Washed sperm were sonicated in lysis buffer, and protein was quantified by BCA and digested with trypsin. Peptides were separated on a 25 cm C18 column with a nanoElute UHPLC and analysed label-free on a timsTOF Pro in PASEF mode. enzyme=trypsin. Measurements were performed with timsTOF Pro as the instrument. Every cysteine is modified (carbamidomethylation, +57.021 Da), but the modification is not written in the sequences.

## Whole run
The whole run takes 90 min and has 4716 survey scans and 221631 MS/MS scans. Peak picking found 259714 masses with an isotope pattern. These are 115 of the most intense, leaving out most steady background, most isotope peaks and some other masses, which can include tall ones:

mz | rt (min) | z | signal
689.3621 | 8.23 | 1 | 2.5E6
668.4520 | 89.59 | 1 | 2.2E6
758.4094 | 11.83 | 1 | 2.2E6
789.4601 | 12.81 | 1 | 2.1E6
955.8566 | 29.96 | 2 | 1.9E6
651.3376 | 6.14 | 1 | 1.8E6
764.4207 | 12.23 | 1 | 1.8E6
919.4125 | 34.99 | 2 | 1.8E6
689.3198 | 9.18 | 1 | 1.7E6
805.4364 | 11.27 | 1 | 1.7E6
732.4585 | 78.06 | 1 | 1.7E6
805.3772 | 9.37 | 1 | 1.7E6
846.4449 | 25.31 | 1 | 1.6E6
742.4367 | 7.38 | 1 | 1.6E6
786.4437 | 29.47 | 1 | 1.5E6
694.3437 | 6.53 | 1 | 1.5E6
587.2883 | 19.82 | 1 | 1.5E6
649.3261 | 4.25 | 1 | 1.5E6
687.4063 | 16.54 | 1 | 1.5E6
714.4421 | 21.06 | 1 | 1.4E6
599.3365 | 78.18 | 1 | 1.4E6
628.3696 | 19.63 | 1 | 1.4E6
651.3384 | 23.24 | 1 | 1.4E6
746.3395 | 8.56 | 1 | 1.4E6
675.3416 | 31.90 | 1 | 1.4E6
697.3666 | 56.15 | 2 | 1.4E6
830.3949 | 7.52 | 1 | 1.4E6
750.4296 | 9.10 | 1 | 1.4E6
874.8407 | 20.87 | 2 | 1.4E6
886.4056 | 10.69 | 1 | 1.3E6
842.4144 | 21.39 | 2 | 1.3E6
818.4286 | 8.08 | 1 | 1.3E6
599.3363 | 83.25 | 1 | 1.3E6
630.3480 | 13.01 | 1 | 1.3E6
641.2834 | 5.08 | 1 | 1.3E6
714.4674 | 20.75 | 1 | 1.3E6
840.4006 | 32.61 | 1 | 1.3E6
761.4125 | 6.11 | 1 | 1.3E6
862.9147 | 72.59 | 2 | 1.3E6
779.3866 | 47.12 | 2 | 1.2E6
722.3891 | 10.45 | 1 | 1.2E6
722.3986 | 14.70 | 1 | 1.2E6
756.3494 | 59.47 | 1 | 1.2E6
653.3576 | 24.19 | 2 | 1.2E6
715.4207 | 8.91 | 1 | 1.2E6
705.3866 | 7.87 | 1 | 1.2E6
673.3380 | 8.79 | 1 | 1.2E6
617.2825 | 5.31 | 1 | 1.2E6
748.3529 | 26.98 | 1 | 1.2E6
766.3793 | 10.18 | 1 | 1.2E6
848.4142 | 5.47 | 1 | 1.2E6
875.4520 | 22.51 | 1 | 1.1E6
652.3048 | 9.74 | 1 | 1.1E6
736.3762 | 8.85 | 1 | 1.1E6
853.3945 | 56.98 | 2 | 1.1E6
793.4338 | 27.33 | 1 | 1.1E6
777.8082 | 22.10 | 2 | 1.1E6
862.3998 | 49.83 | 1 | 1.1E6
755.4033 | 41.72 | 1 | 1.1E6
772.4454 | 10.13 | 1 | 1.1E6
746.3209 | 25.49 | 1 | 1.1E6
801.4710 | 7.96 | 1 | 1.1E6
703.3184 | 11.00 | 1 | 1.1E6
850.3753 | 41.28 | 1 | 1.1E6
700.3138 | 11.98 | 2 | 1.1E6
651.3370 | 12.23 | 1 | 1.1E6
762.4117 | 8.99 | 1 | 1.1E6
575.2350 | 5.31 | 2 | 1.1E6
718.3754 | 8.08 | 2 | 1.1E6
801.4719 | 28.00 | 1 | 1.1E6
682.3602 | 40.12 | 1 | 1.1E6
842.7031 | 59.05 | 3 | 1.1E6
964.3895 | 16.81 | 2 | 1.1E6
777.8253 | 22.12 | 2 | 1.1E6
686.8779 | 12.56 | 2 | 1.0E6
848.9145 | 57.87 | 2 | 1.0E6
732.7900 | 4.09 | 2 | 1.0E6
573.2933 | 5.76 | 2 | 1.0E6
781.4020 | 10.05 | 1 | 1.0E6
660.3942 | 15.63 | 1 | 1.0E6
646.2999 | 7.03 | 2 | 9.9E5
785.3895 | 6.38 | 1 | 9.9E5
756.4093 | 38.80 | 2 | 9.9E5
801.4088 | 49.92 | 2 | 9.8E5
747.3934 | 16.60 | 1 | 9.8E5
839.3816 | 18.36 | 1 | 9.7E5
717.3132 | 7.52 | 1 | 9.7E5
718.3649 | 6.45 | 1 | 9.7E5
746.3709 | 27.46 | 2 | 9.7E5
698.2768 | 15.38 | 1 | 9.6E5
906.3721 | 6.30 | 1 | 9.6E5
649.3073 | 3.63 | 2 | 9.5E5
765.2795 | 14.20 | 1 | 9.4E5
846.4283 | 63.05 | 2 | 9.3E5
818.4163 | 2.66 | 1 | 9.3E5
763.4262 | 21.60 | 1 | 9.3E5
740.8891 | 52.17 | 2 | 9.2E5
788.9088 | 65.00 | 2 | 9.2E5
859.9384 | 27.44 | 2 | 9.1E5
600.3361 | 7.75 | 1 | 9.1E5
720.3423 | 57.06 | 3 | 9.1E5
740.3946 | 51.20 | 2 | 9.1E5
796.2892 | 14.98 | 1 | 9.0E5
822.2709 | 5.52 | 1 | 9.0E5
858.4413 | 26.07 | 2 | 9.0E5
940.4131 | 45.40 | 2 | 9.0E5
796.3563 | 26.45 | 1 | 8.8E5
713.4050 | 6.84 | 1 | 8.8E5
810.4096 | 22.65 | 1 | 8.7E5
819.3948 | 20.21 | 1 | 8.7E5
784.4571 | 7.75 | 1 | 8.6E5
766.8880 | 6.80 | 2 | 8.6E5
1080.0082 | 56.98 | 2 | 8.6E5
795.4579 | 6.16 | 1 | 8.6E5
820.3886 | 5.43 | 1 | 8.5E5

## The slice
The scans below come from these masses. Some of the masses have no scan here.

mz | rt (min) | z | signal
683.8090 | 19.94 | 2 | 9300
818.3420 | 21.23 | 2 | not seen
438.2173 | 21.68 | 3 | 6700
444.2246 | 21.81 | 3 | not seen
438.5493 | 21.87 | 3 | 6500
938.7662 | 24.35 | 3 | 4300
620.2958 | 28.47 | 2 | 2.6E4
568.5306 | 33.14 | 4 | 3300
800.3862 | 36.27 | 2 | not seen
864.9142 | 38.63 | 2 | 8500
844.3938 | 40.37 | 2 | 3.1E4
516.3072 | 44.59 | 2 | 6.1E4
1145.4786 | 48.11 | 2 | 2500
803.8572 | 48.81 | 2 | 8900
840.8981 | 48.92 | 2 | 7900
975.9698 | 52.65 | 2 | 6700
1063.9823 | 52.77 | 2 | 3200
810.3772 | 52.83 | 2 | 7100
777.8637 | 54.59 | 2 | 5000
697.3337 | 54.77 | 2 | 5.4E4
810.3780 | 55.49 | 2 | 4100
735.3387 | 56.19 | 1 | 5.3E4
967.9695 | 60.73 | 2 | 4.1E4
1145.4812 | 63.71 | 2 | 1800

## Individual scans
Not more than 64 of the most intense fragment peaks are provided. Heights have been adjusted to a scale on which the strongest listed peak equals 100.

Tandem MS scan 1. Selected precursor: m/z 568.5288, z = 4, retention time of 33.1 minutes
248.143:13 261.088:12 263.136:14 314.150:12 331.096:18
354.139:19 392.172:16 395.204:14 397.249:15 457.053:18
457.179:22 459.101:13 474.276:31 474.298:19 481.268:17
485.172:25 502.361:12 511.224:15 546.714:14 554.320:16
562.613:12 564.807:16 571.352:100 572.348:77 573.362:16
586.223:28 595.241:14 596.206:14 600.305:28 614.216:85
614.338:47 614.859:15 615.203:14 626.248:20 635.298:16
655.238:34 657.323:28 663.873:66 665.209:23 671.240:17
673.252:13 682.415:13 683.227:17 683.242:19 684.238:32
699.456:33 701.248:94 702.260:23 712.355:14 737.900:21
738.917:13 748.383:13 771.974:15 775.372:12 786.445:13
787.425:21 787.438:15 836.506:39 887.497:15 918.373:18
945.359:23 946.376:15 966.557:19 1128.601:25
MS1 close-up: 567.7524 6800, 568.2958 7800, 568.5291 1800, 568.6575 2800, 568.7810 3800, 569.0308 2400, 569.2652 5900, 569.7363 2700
Peaks accounted for:
y4: 474.298
y5: 571.352
y7: 836.506
y9: 1128.601
y9 2+: 564.807
y10 2+: 614.338
y11 2+: 663.873
b3: 354.139
b4: 485.172
b5: 614.216
b6: 701.248
b8: 945.359
y5-NH3: 554.320
y6-NH3: 682.415
y8-H2O 2+: 474.276
b5-H2O: 596.206
b6-H2O: 683.242
a4: 457.179
a5: 586.223
a6: 673.252
int(ME): 261.088
int(VY): 263.136
Candidate: HTDMESPFVVYEHKPVSLR (almost certain, 99%)

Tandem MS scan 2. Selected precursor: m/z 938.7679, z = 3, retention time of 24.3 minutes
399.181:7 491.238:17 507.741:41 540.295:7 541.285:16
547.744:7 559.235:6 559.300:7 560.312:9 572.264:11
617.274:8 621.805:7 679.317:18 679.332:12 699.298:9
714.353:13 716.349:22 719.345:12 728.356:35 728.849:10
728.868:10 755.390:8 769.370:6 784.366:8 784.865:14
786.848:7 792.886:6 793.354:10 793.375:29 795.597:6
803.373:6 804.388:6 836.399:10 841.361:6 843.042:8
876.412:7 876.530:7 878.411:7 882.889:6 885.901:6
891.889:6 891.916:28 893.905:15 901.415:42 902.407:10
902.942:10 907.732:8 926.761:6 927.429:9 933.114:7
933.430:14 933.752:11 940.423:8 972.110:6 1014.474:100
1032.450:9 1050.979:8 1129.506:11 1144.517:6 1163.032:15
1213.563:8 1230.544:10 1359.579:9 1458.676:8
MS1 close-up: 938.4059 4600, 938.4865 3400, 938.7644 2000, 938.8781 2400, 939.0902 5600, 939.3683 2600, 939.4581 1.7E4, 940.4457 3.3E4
Peaks accounted for:
y4: 491.238
y6: 716.349
y7: 803.373
y9: 1014.474
y9 2+: 507.741
y10 2+: 572.264
y11: 1230.544
y12: 1359.579
y13: 1458.676
y14 2+: 786.848
y16 2+: 891.916
b5: 559.300
b9: 1032.450
b10: 1129.506
b11 2+: 621.805
b13 2+: 728.356
b14 2+: 792.886
b15 2+: 836.399
b5-H2O: 541.285
b8-H2O: 927.429
b13-H2O 2+: 719.345
b14-NH3 2+: 784.366
b17-H2O 2+: 940.423
parent-NH3 3+: 933.114
b14-NH3 2+ isotope: 784.865
Candidate: SLETKPECSPLNVESEPNSPQTQDK (highly likely, 90%)

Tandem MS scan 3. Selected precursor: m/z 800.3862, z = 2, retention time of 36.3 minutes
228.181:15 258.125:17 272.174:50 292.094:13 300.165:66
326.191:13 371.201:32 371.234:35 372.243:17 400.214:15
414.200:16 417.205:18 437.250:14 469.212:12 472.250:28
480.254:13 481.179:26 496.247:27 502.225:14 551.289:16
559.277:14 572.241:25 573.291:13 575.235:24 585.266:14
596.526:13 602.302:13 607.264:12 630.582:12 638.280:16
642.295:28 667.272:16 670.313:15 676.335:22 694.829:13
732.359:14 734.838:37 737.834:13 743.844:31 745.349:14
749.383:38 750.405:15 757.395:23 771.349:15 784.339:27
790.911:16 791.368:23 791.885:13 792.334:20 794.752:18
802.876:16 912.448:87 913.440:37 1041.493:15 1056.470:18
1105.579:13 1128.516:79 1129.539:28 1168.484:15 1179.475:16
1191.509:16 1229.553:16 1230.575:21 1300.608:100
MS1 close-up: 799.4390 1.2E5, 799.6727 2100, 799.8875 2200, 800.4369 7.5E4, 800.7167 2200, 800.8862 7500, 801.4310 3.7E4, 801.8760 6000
Peaks accounted for:
y3: 371.234
y6: 749.383
y7: 912.448
y8: 1041.493
y11: 1300.608
y12 2+: 743.844
b2: 300.165
b3: 371.201
b4: 472.250
b5: 559.277
b9: 1128.516
b10: 1229.553
y6-NH3: 732.359
y11-NH3 2+: 642.295
y12-H2O 2+: 734.838
b6-H2O: 670.313
a2: 272.174
parent-H2O 2+: 791.368
parent-NH3 2+: 791.885
Candidate: IWATSEYYNTPVR (almost certain, 99%)

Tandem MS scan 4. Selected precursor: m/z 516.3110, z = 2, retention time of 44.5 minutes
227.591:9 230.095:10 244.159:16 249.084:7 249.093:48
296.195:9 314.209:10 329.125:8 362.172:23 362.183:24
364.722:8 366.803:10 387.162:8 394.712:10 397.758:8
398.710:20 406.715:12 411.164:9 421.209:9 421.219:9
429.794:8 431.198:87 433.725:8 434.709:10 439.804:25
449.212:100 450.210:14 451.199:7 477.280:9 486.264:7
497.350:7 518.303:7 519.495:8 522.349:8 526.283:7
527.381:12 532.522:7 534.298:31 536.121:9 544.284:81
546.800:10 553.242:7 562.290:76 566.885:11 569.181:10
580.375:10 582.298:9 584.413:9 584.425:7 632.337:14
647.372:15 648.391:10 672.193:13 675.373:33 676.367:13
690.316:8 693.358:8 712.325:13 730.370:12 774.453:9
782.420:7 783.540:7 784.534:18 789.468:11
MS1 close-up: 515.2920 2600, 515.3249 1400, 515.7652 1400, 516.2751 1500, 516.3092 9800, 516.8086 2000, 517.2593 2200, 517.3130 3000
Peaks accounted for:
y2: 244.159
y7: 783.540
b2: 249.093
b3: 362.183
b4: 449.212
b5: 562.290
b6: 675.373
b4-H2O: 431.198
b5-H2O: 544.284
a4: 421.219
a5: 534.298
Candidate: (pyro)-QHISILLPK (almost certain, 98%)

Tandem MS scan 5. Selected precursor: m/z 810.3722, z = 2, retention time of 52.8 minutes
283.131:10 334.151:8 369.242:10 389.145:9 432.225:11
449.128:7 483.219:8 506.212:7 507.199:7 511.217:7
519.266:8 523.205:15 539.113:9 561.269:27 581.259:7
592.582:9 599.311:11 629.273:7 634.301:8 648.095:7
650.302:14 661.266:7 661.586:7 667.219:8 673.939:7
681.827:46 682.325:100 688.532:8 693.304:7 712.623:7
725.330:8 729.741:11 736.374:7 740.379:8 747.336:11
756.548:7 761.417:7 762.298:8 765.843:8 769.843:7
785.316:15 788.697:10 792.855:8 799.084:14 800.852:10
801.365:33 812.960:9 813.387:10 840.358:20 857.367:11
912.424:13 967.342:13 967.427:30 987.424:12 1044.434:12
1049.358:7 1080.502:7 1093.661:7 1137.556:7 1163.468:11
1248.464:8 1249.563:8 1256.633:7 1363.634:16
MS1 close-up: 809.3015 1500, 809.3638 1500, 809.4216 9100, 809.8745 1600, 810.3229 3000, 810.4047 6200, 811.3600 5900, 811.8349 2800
Peaks accounted for:
y3: 432.225
y4: 561.269
y5: 747.336
y7: 967.427
y8: 1080.502
y9: 1137.556
y11 2+: 681.827
b4: 483.219
b5-NH3: 523.205
b7-NH3: 693.304
parent-H2O 2+: 801.365
Candidate: QEPQGLGYWEAWR (more likely than not, 65%)

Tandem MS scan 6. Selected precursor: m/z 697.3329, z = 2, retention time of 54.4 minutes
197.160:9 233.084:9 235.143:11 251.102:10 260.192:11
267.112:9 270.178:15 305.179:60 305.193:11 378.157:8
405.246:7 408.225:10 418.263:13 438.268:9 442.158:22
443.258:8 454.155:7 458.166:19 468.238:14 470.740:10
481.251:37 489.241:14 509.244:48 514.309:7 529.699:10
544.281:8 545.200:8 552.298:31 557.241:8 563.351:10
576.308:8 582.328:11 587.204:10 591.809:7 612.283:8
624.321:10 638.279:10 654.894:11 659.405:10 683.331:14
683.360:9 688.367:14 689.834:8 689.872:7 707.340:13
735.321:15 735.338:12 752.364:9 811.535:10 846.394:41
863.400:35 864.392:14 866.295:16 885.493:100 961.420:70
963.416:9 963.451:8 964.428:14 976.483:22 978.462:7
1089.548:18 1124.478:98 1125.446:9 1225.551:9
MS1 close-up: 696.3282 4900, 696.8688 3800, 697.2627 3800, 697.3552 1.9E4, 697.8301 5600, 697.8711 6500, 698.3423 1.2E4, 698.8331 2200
Peaks accounted for:
y2: 260.192
y4: 552.298
y5: 683.331
y6: 846.394
y7: 961.420
y8: 1124.478
y9 2+: 612.283
b3: 270.178
int(YDY): 442.158
int(YMY): 458.166
int(YMYE): 587.204
Candidate: GLVYDYMYELK (almost certain, 99%)

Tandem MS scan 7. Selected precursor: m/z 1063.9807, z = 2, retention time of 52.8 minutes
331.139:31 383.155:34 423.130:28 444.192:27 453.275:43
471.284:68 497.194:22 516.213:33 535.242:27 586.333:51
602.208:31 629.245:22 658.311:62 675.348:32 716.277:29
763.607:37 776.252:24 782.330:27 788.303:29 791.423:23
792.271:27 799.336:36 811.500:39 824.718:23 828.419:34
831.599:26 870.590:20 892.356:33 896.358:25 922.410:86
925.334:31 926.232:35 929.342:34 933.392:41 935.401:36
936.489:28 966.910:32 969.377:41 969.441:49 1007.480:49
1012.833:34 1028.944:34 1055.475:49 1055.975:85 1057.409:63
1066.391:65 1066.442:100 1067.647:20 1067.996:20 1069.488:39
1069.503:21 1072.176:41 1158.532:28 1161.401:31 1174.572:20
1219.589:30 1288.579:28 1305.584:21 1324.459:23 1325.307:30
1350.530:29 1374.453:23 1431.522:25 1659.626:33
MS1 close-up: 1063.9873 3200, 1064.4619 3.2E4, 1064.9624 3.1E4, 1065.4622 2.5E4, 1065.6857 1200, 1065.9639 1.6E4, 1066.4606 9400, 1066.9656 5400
Peaks accounted for:
y8: 969.441
b11: 1158.532
b8-NH3: 782.330
b12-NH3: 1288.579
parent-NH3 2+: 1055.475
parent-NH3 2+ isotope: 1055.975
Candidate: NGLPSESNPYVFNGDFVDR (about even, 60%)

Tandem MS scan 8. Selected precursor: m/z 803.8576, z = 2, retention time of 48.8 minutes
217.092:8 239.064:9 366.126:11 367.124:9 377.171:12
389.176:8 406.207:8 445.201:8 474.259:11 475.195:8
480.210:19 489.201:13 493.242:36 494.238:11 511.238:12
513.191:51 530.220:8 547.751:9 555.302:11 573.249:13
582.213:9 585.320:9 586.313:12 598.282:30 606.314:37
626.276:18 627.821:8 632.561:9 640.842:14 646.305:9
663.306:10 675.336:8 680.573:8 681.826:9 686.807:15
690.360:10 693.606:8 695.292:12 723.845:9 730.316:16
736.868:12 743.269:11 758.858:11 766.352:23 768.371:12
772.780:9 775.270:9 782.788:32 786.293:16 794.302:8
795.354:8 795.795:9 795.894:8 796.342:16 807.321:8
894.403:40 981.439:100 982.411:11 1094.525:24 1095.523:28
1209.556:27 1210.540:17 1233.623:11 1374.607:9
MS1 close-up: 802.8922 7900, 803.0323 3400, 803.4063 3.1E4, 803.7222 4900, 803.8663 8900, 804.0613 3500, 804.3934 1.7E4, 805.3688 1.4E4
Peaks accounted for:
y3: 406.207
y4: 493.242
y5: 606.314
y6: 766.352
y7: 894.403
y8: 981.439
y9: 1094.525
y10: 1209.556
y11 2+: 686.807
y12 2+: 730.316
b4: 513.191
b5: 626.276
y3-NH3: 389.176
b2-H2O: 217.092
b6-H2O: 695.292
a5: 598.282
parent-NH3 2+: 795.354
int(SYD): 366.126
y9 isotope: 1095.523
Candidate: FSYDLSQCISQMK (almost certain, 99%)

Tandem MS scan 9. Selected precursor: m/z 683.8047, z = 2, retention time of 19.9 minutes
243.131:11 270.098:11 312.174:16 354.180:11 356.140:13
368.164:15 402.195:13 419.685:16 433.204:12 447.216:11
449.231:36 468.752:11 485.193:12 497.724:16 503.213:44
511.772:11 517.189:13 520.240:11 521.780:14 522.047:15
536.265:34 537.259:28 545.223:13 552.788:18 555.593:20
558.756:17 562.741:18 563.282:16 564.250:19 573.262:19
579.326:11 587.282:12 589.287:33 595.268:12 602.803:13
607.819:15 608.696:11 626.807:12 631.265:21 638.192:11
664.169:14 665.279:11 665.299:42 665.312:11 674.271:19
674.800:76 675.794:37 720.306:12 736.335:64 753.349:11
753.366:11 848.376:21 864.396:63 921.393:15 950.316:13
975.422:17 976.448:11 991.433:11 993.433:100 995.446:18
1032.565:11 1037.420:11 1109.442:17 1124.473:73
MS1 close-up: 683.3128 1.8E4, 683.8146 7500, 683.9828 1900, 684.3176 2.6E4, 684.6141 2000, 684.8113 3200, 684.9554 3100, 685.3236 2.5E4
Peaks accounted for:
y2: 312.174
y3: 449.231
y4: 536.265
y5: 665.312
y6: 736.335
y7: 864.396
y8: 993.433
y9: 1124.473
y9 2+: 562.741
b2: 243.131
b4: 503.213
b5: 631.265
y8-H2O: 975.422
b4-H2O: 485.193
b9-H2O: 1037.420
parent-H2O 2+: 674.800
Candidate: ELMEQAESHHR (almost certain, 99%)

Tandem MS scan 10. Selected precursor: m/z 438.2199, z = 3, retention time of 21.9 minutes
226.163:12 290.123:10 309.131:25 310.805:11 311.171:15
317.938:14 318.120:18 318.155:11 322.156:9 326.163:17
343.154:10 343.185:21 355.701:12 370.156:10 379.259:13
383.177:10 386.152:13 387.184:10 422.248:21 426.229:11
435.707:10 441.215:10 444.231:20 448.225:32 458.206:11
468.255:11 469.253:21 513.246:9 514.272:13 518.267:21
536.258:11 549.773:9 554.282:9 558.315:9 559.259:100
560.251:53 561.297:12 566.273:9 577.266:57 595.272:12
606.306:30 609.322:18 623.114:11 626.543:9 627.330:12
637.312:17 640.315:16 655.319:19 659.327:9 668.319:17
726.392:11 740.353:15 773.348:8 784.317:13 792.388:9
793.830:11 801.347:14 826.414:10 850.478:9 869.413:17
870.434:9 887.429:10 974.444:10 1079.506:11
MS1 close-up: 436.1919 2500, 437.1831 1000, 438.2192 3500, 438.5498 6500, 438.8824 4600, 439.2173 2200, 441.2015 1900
Peaks accounted for:
y3: 448.225
y4: 577.266
y7: 887.429
y7 2+: 444.231
b3: 426.229
b5: 637.312
y2-NH3: 318.120
y4-H2O: 559.259
y4-NH3: 560.251
y5-NH3: 659.327
y6-NH3: 773.348
y6-NH3 2+: 387.184
y7-H2O: 869.413
y7-NH3 2+: 435.707
y9-H2O 2+: 606.306
a5: 609.322
Candidate: T(-h2o)WRPNVELCR (about even, 40%) or TWRPNVE(-h2o)LCR (less likely, 30%)

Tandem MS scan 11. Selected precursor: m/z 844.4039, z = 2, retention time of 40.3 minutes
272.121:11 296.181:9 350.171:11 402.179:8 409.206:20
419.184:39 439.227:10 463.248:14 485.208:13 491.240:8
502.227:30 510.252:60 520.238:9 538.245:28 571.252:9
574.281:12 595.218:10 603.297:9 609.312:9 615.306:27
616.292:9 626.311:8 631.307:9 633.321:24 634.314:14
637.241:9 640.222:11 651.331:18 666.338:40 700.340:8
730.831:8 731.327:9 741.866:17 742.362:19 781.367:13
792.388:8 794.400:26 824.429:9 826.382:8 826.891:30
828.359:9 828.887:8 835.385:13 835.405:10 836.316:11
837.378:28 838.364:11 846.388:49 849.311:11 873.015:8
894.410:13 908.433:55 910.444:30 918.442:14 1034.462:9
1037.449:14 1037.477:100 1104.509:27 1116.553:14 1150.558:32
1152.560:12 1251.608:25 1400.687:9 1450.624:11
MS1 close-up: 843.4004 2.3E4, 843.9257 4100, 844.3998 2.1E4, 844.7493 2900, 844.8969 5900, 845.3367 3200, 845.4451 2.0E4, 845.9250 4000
Peaks accounted for:
y3: 409.206
y4: 510.252
y5: 609.312
y6: 666.338
y7: 794.400
y8: 908.433
y9: 1037.477
y10: 1150.558
y11: 1251.608
y11 2+: 626.311
b5: 538.245
b6: 651.331
b8: 894.410
y14-NH3 2+: 792.388
b3-H2O: 272.121
b4-H2O: 419.184
b5-H2O: 520.238
b6-H2O: 633.321
parent-H2O 2+: 835.405
int(TFTI): 463.248
Candidate: STTFTIENQGVTDFK (almost certain, 99%)

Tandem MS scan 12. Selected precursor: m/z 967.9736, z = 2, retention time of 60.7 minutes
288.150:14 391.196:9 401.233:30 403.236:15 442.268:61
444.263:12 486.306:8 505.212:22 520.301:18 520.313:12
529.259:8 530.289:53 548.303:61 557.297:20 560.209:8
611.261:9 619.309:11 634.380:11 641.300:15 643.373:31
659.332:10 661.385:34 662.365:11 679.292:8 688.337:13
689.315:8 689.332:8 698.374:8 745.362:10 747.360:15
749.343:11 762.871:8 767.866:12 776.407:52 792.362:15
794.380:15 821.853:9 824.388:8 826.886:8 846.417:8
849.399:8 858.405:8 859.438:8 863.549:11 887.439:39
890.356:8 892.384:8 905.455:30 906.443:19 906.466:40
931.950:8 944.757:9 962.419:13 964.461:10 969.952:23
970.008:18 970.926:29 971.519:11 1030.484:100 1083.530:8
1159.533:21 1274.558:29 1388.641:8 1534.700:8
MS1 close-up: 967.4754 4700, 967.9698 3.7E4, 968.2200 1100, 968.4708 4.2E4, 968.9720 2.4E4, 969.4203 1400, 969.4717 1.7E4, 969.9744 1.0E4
Peaks accounted for:
y4: 442.268
y5: 557.297
y6: 688.337
y7: 745.362
y8: 846.417
y10: 1030.484
y11: 1159.533
y12: 1274.558
y14: 1534.700
y14 2+: 767.866
y15 2+: 824.388
b3: 288.150
b4: 401.233
b5: 548.303
b6: 661.385
b7: 776.407
b8: 905.455
b5-H2O: 530.289
b6-H2O: 643.373
b8-H2O: 887.439
Candidate: SSIIFLDEPSTGMDPVAR (almost certain, 99%)

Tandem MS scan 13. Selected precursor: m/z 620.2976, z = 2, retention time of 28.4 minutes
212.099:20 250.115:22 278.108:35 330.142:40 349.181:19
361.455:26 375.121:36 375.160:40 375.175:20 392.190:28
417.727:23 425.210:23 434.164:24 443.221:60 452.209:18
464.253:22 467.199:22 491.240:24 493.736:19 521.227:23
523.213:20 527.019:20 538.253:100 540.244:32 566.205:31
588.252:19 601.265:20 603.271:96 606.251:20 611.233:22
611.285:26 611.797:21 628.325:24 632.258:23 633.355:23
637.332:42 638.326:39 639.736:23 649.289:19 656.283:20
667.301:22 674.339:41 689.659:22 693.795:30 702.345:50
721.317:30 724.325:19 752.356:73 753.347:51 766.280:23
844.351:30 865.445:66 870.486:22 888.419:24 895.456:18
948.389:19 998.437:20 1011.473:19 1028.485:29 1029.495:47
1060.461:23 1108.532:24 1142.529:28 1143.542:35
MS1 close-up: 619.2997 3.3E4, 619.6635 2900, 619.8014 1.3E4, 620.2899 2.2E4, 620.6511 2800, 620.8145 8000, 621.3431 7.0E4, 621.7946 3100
Peaks accounted for:
y4: 538.253
y5: 637.332
y6: 752.356
y7: 865.445
y8: 1028.485
y9: 1142.529
b2: 212.099
b3: 375.160
b5: 603.271
b6: 702.345
y4-NH3: 521.227
y8-NH3: 1011.473
a6: 674.339
parent-H2O 2+: 611.285
parent-NH3 2+: 611.797
int(YLDV): 491.240
Candidate: PNYLDVYNNK (almost certain, 99%)

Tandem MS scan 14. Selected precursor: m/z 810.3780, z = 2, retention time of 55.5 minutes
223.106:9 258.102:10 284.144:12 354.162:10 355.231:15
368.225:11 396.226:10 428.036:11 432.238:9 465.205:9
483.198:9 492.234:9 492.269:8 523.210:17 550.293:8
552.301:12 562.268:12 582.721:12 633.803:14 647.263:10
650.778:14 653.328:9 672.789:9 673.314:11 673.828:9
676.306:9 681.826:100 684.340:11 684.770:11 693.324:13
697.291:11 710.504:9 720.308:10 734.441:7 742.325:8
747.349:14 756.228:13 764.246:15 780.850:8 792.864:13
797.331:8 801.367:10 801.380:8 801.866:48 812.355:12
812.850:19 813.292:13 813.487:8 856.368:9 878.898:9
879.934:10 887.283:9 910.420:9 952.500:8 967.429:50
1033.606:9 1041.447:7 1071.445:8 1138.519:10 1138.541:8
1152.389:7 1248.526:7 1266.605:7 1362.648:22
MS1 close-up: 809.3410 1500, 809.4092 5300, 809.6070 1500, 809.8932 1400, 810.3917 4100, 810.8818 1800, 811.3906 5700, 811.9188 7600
Peaks accounted for:
y3: 432.238
y5: 747.349
y6: 910.420
y7: 967.429
y11: 1362.648
y11 2+: 681.826
b2: 258.102
b6: 653.328
y11-NH3 2+: 673.314
b4-H2O: 465.205
b5-NH3: 523.210
b7-NH3: 693.324
b8-NH3: 856.368
parent-H2O 2+: 801.380
parent-NH3 2+: 801.866
Candidate: QEPQGLGYWEAWR (highly likely, 85%)

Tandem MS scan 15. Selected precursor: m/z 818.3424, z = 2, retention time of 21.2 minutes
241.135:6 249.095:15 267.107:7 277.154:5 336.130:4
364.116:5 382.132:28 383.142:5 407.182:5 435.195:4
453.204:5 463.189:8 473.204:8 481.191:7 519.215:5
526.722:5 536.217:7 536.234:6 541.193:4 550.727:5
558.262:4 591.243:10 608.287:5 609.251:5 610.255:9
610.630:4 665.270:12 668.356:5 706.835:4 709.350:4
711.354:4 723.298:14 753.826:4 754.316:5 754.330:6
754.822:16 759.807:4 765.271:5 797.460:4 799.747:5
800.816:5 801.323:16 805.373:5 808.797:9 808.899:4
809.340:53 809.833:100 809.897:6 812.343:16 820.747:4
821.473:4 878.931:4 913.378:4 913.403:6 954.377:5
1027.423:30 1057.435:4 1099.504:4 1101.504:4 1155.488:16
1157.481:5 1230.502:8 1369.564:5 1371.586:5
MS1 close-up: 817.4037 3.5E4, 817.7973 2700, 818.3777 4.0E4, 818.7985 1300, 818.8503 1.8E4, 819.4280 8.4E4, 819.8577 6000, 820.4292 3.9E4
Peaks accounted for:
y4: 536.234
y5: 665.270
y6: 812.343
y7: 913.403
y8: 1027.423
y9: 1155.488
y11: 1369.564
y12 2+: 753.826
b2: 267.107
b3: 382.132
b4: 481.191
b5: 609.251
b6: 723.298
b9 2+: 550.727
y4-NH3: 519.215
b2-H2O: 249.095
b3-H2O: 364.116
b4-H2O: 463.189
b5-H2O: 591.243
b8-NH3: 954.377
a4: 453.204
parent-H2O 2+: 809.340
parent-NH3 2+: 809.833
y12 2+ isotope: 754.330
Candidate: EHDVQNTFEEMEK (almost certain, 99%)

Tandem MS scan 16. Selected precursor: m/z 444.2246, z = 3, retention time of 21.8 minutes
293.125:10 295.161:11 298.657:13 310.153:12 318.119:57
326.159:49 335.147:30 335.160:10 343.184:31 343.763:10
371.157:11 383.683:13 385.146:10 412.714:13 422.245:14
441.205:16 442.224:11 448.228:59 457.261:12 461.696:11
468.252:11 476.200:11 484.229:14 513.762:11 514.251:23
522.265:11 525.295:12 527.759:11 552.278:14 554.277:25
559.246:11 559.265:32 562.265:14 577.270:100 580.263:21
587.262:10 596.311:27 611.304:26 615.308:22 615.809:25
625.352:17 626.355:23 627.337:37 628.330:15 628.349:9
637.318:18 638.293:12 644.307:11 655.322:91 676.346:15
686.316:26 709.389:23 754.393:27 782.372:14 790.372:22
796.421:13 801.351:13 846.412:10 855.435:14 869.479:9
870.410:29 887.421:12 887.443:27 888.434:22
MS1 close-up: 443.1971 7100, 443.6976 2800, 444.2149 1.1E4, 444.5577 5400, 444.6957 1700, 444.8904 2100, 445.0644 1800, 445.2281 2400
Peaks accounted for:
y2: 335.147
y3: 448.228
y4: 577.270
y5: 676.346
y6: 790.372
y7: 887.443
y8 2+: 522.265
y9 2+: 615.308
b5: 655.322
b6: 754.393
b7 2+: 442.224
y2-NH3: 318.119
y4-H2O: 559.265
y7-NH3: 870.410
y8-NH3 2+: 513.762
b5-H2O: 637.318
b5-NH3: 638.293
int(WR): 343.184
int(WRPN): 554.277
y9 2+ isotope: 615.809
Candidate: TWRPNVELCR (almost certain, 99%)

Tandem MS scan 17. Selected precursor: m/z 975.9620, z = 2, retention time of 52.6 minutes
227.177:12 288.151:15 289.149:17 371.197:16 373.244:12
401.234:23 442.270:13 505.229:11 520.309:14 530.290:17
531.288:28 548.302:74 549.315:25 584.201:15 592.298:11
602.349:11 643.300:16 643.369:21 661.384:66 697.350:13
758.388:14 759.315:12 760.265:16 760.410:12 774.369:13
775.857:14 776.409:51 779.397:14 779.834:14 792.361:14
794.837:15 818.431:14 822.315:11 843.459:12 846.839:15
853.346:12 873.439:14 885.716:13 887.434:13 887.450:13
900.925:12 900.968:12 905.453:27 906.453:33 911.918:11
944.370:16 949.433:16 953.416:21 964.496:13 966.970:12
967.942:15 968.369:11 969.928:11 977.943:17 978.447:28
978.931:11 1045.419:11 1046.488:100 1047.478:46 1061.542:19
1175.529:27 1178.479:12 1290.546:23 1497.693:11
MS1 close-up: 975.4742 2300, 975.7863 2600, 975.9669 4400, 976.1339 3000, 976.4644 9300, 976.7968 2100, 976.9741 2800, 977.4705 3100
Against scan 12, this peptide measures about 15.98 Da heavier. The peaks in common include that scan's b3, b4, b5, b6, b7, b8 and y4. Shifted by that mass, divided by the ion's charge: scan 12's y11 to 1175.529, y12 to 1290.546, y14 2+ to 775.857.
Peaks accounted for:
y4: 442.270
y9: 949.433
y10: 1046.488
y11: 1175.529
y12: 1290.546
y14 2+: 775.857
b3: 288.151
b4: 401.234
b5: 548.302
b6: 661.384
b7: 776.409
b8: 905.453
y7-CH4SO: 697.350
b5-H2O: 530.290
b6-H2O: 643.369
b7-H2O: 758.388
b8-H2O: 887.450
a4: 373.244
a5: 520.309
parent-H2O 2+: 966.970
Candidate: SSIIFLDEPSTGM(ox)DPVAR (highly likely, 90%)

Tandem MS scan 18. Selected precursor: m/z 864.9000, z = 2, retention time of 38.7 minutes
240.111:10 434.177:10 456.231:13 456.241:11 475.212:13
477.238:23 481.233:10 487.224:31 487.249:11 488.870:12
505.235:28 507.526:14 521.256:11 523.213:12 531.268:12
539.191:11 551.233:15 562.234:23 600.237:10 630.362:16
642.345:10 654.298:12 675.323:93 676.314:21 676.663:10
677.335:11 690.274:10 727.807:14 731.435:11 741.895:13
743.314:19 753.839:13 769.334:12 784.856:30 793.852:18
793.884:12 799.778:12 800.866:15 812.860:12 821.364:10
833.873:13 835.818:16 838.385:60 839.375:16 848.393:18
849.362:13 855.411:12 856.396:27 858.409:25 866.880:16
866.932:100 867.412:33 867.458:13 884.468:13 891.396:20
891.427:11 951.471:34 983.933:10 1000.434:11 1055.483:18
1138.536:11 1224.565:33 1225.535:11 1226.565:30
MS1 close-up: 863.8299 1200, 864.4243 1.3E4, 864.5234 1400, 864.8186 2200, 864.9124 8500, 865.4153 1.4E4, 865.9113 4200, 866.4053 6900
Peaks accounted for:
y4: 434.177
y5: 562.234
y6: 675.323
y7: 838.385
y8: 951.471
y11: 1224.565
y14 2+: 793.852
b5: 505.235
b9: 891.427
y7-NH3: 821.364
y14-H2O 2+: 784.856
b5-H2O: 487.224
b7-NH3: 690.274
parent-NH3 2+: 856.396
Candidate: AAQSFSN(deam)ALYLQDGDK (highly likely, 85%)

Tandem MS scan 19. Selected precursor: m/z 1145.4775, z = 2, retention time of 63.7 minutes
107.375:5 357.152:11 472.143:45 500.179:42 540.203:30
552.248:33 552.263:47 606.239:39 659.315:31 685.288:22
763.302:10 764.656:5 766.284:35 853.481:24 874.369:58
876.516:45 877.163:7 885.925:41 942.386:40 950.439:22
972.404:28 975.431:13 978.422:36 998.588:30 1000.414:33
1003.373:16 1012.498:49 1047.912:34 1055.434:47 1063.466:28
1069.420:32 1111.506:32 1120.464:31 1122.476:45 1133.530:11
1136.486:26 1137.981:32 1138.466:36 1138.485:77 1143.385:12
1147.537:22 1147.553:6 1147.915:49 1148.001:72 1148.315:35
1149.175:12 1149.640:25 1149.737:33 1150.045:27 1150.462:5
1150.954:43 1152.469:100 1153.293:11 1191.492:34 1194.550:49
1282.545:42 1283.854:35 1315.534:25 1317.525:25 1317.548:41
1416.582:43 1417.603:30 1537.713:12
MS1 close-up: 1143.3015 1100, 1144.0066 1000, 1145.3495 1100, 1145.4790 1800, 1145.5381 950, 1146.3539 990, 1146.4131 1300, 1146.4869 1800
Peaks accounted for:
y8: 1055.434
y9: 1152.469
y10: 1315.534
y11: 1416.582
b3: 357.152
b8: 874.369
b9: 975.431
b10: 1138.485
b10-H2O: 1120.464
parent-H2O 2+: 1136.486
Candidate: PVCGTDMITYPNECTLCMK (highly likely, 90%)

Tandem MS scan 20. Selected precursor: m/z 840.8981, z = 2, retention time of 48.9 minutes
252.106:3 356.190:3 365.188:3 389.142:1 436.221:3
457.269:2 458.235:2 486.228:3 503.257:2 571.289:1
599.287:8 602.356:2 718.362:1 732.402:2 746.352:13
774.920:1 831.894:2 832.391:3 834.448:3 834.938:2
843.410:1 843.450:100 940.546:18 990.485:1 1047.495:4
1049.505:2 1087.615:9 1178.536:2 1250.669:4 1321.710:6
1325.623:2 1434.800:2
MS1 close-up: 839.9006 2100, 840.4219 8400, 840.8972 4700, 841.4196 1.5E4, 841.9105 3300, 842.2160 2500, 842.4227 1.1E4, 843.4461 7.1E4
Peaks accounted for:
y4: 457.269
y6: 732.402
y8: 990.485
y9: 1047.495
y10: 1178.536
y11: 1325.623
b3: 356.190
b4: 503.257
y7-H2O: 843.450
b4-NH3: 486.228
parent-H2O 2+: 831.894
parent-NH3 2+: 832.391
int(FNVP): 458.235
Candidate: QNLFMGEEQFNVPK (highly likely, 90%)

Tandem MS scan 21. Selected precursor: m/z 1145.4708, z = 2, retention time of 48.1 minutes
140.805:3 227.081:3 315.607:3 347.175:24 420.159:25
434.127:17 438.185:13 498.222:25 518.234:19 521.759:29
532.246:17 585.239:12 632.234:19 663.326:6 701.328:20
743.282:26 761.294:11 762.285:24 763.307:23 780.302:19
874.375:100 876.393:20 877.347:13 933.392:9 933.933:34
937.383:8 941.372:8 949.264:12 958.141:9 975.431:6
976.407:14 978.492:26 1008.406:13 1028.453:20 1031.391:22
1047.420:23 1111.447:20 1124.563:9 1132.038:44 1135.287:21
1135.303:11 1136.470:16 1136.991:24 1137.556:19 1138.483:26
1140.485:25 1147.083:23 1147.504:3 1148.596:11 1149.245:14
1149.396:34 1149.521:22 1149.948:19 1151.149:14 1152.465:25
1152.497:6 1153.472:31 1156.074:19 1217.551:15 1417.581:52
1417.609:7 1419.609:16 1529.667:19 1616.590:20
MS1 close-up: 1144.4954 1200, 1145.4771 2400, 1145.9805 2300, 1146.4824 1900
The same precursor as scan 19, but 16 min earlier. Shared peaks include scan 19's b8, b9 and b10.
Peaks accounted for:
y3: 438.185
y7: 941.372
y9: 1152.497
y12: 1529.667
y17 2+: 1047.420
b7: 761.294
b8: 874.375
b9: 975.431
b10: 1138.483
b7-H2O: 743.282
b11-H2O: 1217.551
parent-H2O 2+: 1136.470
parent-NH3 2+: 1136.991
Candidate: PVCGTDMITYPNECTLCMK (more likely than not, 75%)

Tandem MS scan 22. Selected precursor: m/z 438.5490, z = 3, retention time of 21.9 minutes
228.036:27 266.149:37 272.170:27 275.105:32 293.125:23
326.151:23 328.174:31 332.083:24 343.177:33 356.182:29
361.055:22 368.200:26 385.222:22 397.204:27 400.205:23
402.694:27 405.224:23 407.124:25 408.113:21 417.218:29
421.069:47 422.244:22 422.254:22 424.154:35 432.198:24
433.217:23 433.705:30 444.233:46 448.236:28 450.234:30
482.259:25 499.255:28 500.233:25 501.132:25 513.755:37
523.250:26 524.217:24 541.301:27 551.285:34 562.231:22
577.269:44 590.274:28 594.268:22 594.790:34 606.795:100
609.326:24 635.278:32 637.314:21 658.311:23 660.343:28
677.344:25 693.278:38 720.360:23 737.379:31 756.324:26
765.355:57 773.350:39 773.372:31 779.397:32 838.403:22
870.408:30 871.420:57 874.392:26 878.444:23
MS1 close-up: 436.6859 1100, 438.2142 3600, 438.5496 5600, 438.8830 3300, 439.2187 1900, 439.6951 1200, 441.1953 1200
Against scan 16, the neutral mass is about 17.03 Da lighter. Recurring here: that scan's y3 and y4. Moved by the same mass, divided by the ion's charge: scan 16's b6 to 737.379, b7 2+ to 433.705, y6 to 773.350, y7 to 870.408, y8 2+ to 513.755.
Peaks accounted for:
y3: 448.236
y4: 577.269
y6: 773.350
y7: 870.408
y8 2+: 513.755
y9 2+: 606.795
b3: 444.233
b6: 737.379
b7 2+: 433.705
y6-NH3: 756.324
Candidate: TWRPN(-nh3)VELCR (about even, 55%)

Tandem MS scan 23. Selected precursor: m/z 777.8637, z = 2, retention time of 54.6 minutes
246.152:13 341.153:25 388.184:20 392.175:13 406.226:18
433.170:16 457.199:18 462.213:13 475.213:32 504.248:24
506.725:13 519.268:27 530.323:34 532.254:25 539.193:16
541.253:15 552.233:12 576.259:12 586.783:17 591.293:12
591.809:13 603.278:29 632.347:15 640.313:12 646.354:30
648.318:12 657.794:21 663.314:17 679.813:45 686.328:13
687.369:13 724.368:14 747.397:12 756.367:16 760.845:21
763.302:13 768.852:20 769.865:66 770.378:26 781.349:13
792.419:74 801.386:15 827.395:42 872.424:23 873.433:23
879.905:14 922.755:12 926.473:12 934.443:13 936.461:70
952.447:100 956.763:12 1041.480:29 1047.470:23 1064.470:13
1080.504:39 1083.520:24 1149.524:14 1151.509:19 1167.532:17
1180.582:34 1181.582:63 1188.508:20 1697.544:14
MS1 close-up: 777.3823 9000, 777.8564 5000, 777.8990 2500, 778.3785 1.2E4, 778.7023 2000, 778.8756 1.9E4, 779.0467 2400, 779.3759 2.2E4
Peaks accounted for:
y4: 530.323
y6: 792.419
y7: 952.447
y8: 1080.504
y9: 1167.532
b3: 388.184
b4: 475.213
b5: 603.278
b6: 763.302
y7-H2O: 934.443
y9-H2O: 1149.524
b4-H2O: 457.199
parent-H2O 2+: 768.852
Candidate: (pyro)-ELYSQCFDELIR (about even, 40%)

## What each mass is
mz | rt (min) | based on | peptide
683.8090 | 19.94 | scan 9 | ELMEQAESHHR
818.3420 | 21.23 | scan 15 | EHDVQNTFEEMEK
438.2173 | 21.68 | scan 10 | T(-h2o)WRPNVELCR (only a guess)
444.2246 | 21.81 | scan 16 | TWRPNVELCR
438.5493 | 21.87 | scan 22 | TWRPN(-nh3)VELCR (uncertain)
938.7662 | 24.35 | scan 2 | SLETKPECSPLNVESEPNSPQTQDK
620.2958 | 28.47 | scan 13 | PNYLDVYNNK
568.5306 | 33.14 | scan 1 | HTDMESPFVVYEHKPVSLR
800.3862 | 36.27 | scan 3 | IWATSEYYNTPVR
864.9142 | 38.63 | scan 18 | AAQSFSN(deam)ALYLQDGDK
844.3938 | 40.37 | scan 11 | STTFTIENQGVTDFK
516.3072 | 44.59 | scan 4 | (pyro)-QHISILLPK
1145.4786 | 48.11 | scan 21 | PVCGTDMITYPNECTLCMK (uncertain)
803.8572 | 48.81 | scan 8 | FSYDLSQCISQMK
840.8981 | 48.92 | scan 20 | QNLFMGEEQFNVPK
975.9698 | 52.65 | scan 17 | SSIIFLDEPSTGM(ox)DPVAR
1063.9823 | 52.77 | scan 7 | NGLPSESNPYVFNGDFVDR (uncertain)
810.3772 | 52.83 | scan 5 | QEPQGLGYWEAWR (uncertain)
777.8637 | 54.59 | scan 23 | (pyro)-ELYSQCFDELIR (only a guess)
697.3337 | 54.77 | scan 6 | GLVYDYMYELK
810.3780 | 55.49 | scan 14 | QEPQGLGYWEAWR
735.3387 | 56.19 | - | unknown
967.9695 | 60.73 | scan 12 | SSIIFLDEPSTGMDPVAR
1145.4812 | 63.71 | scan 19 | PVCGTDMITYPNECTLCMK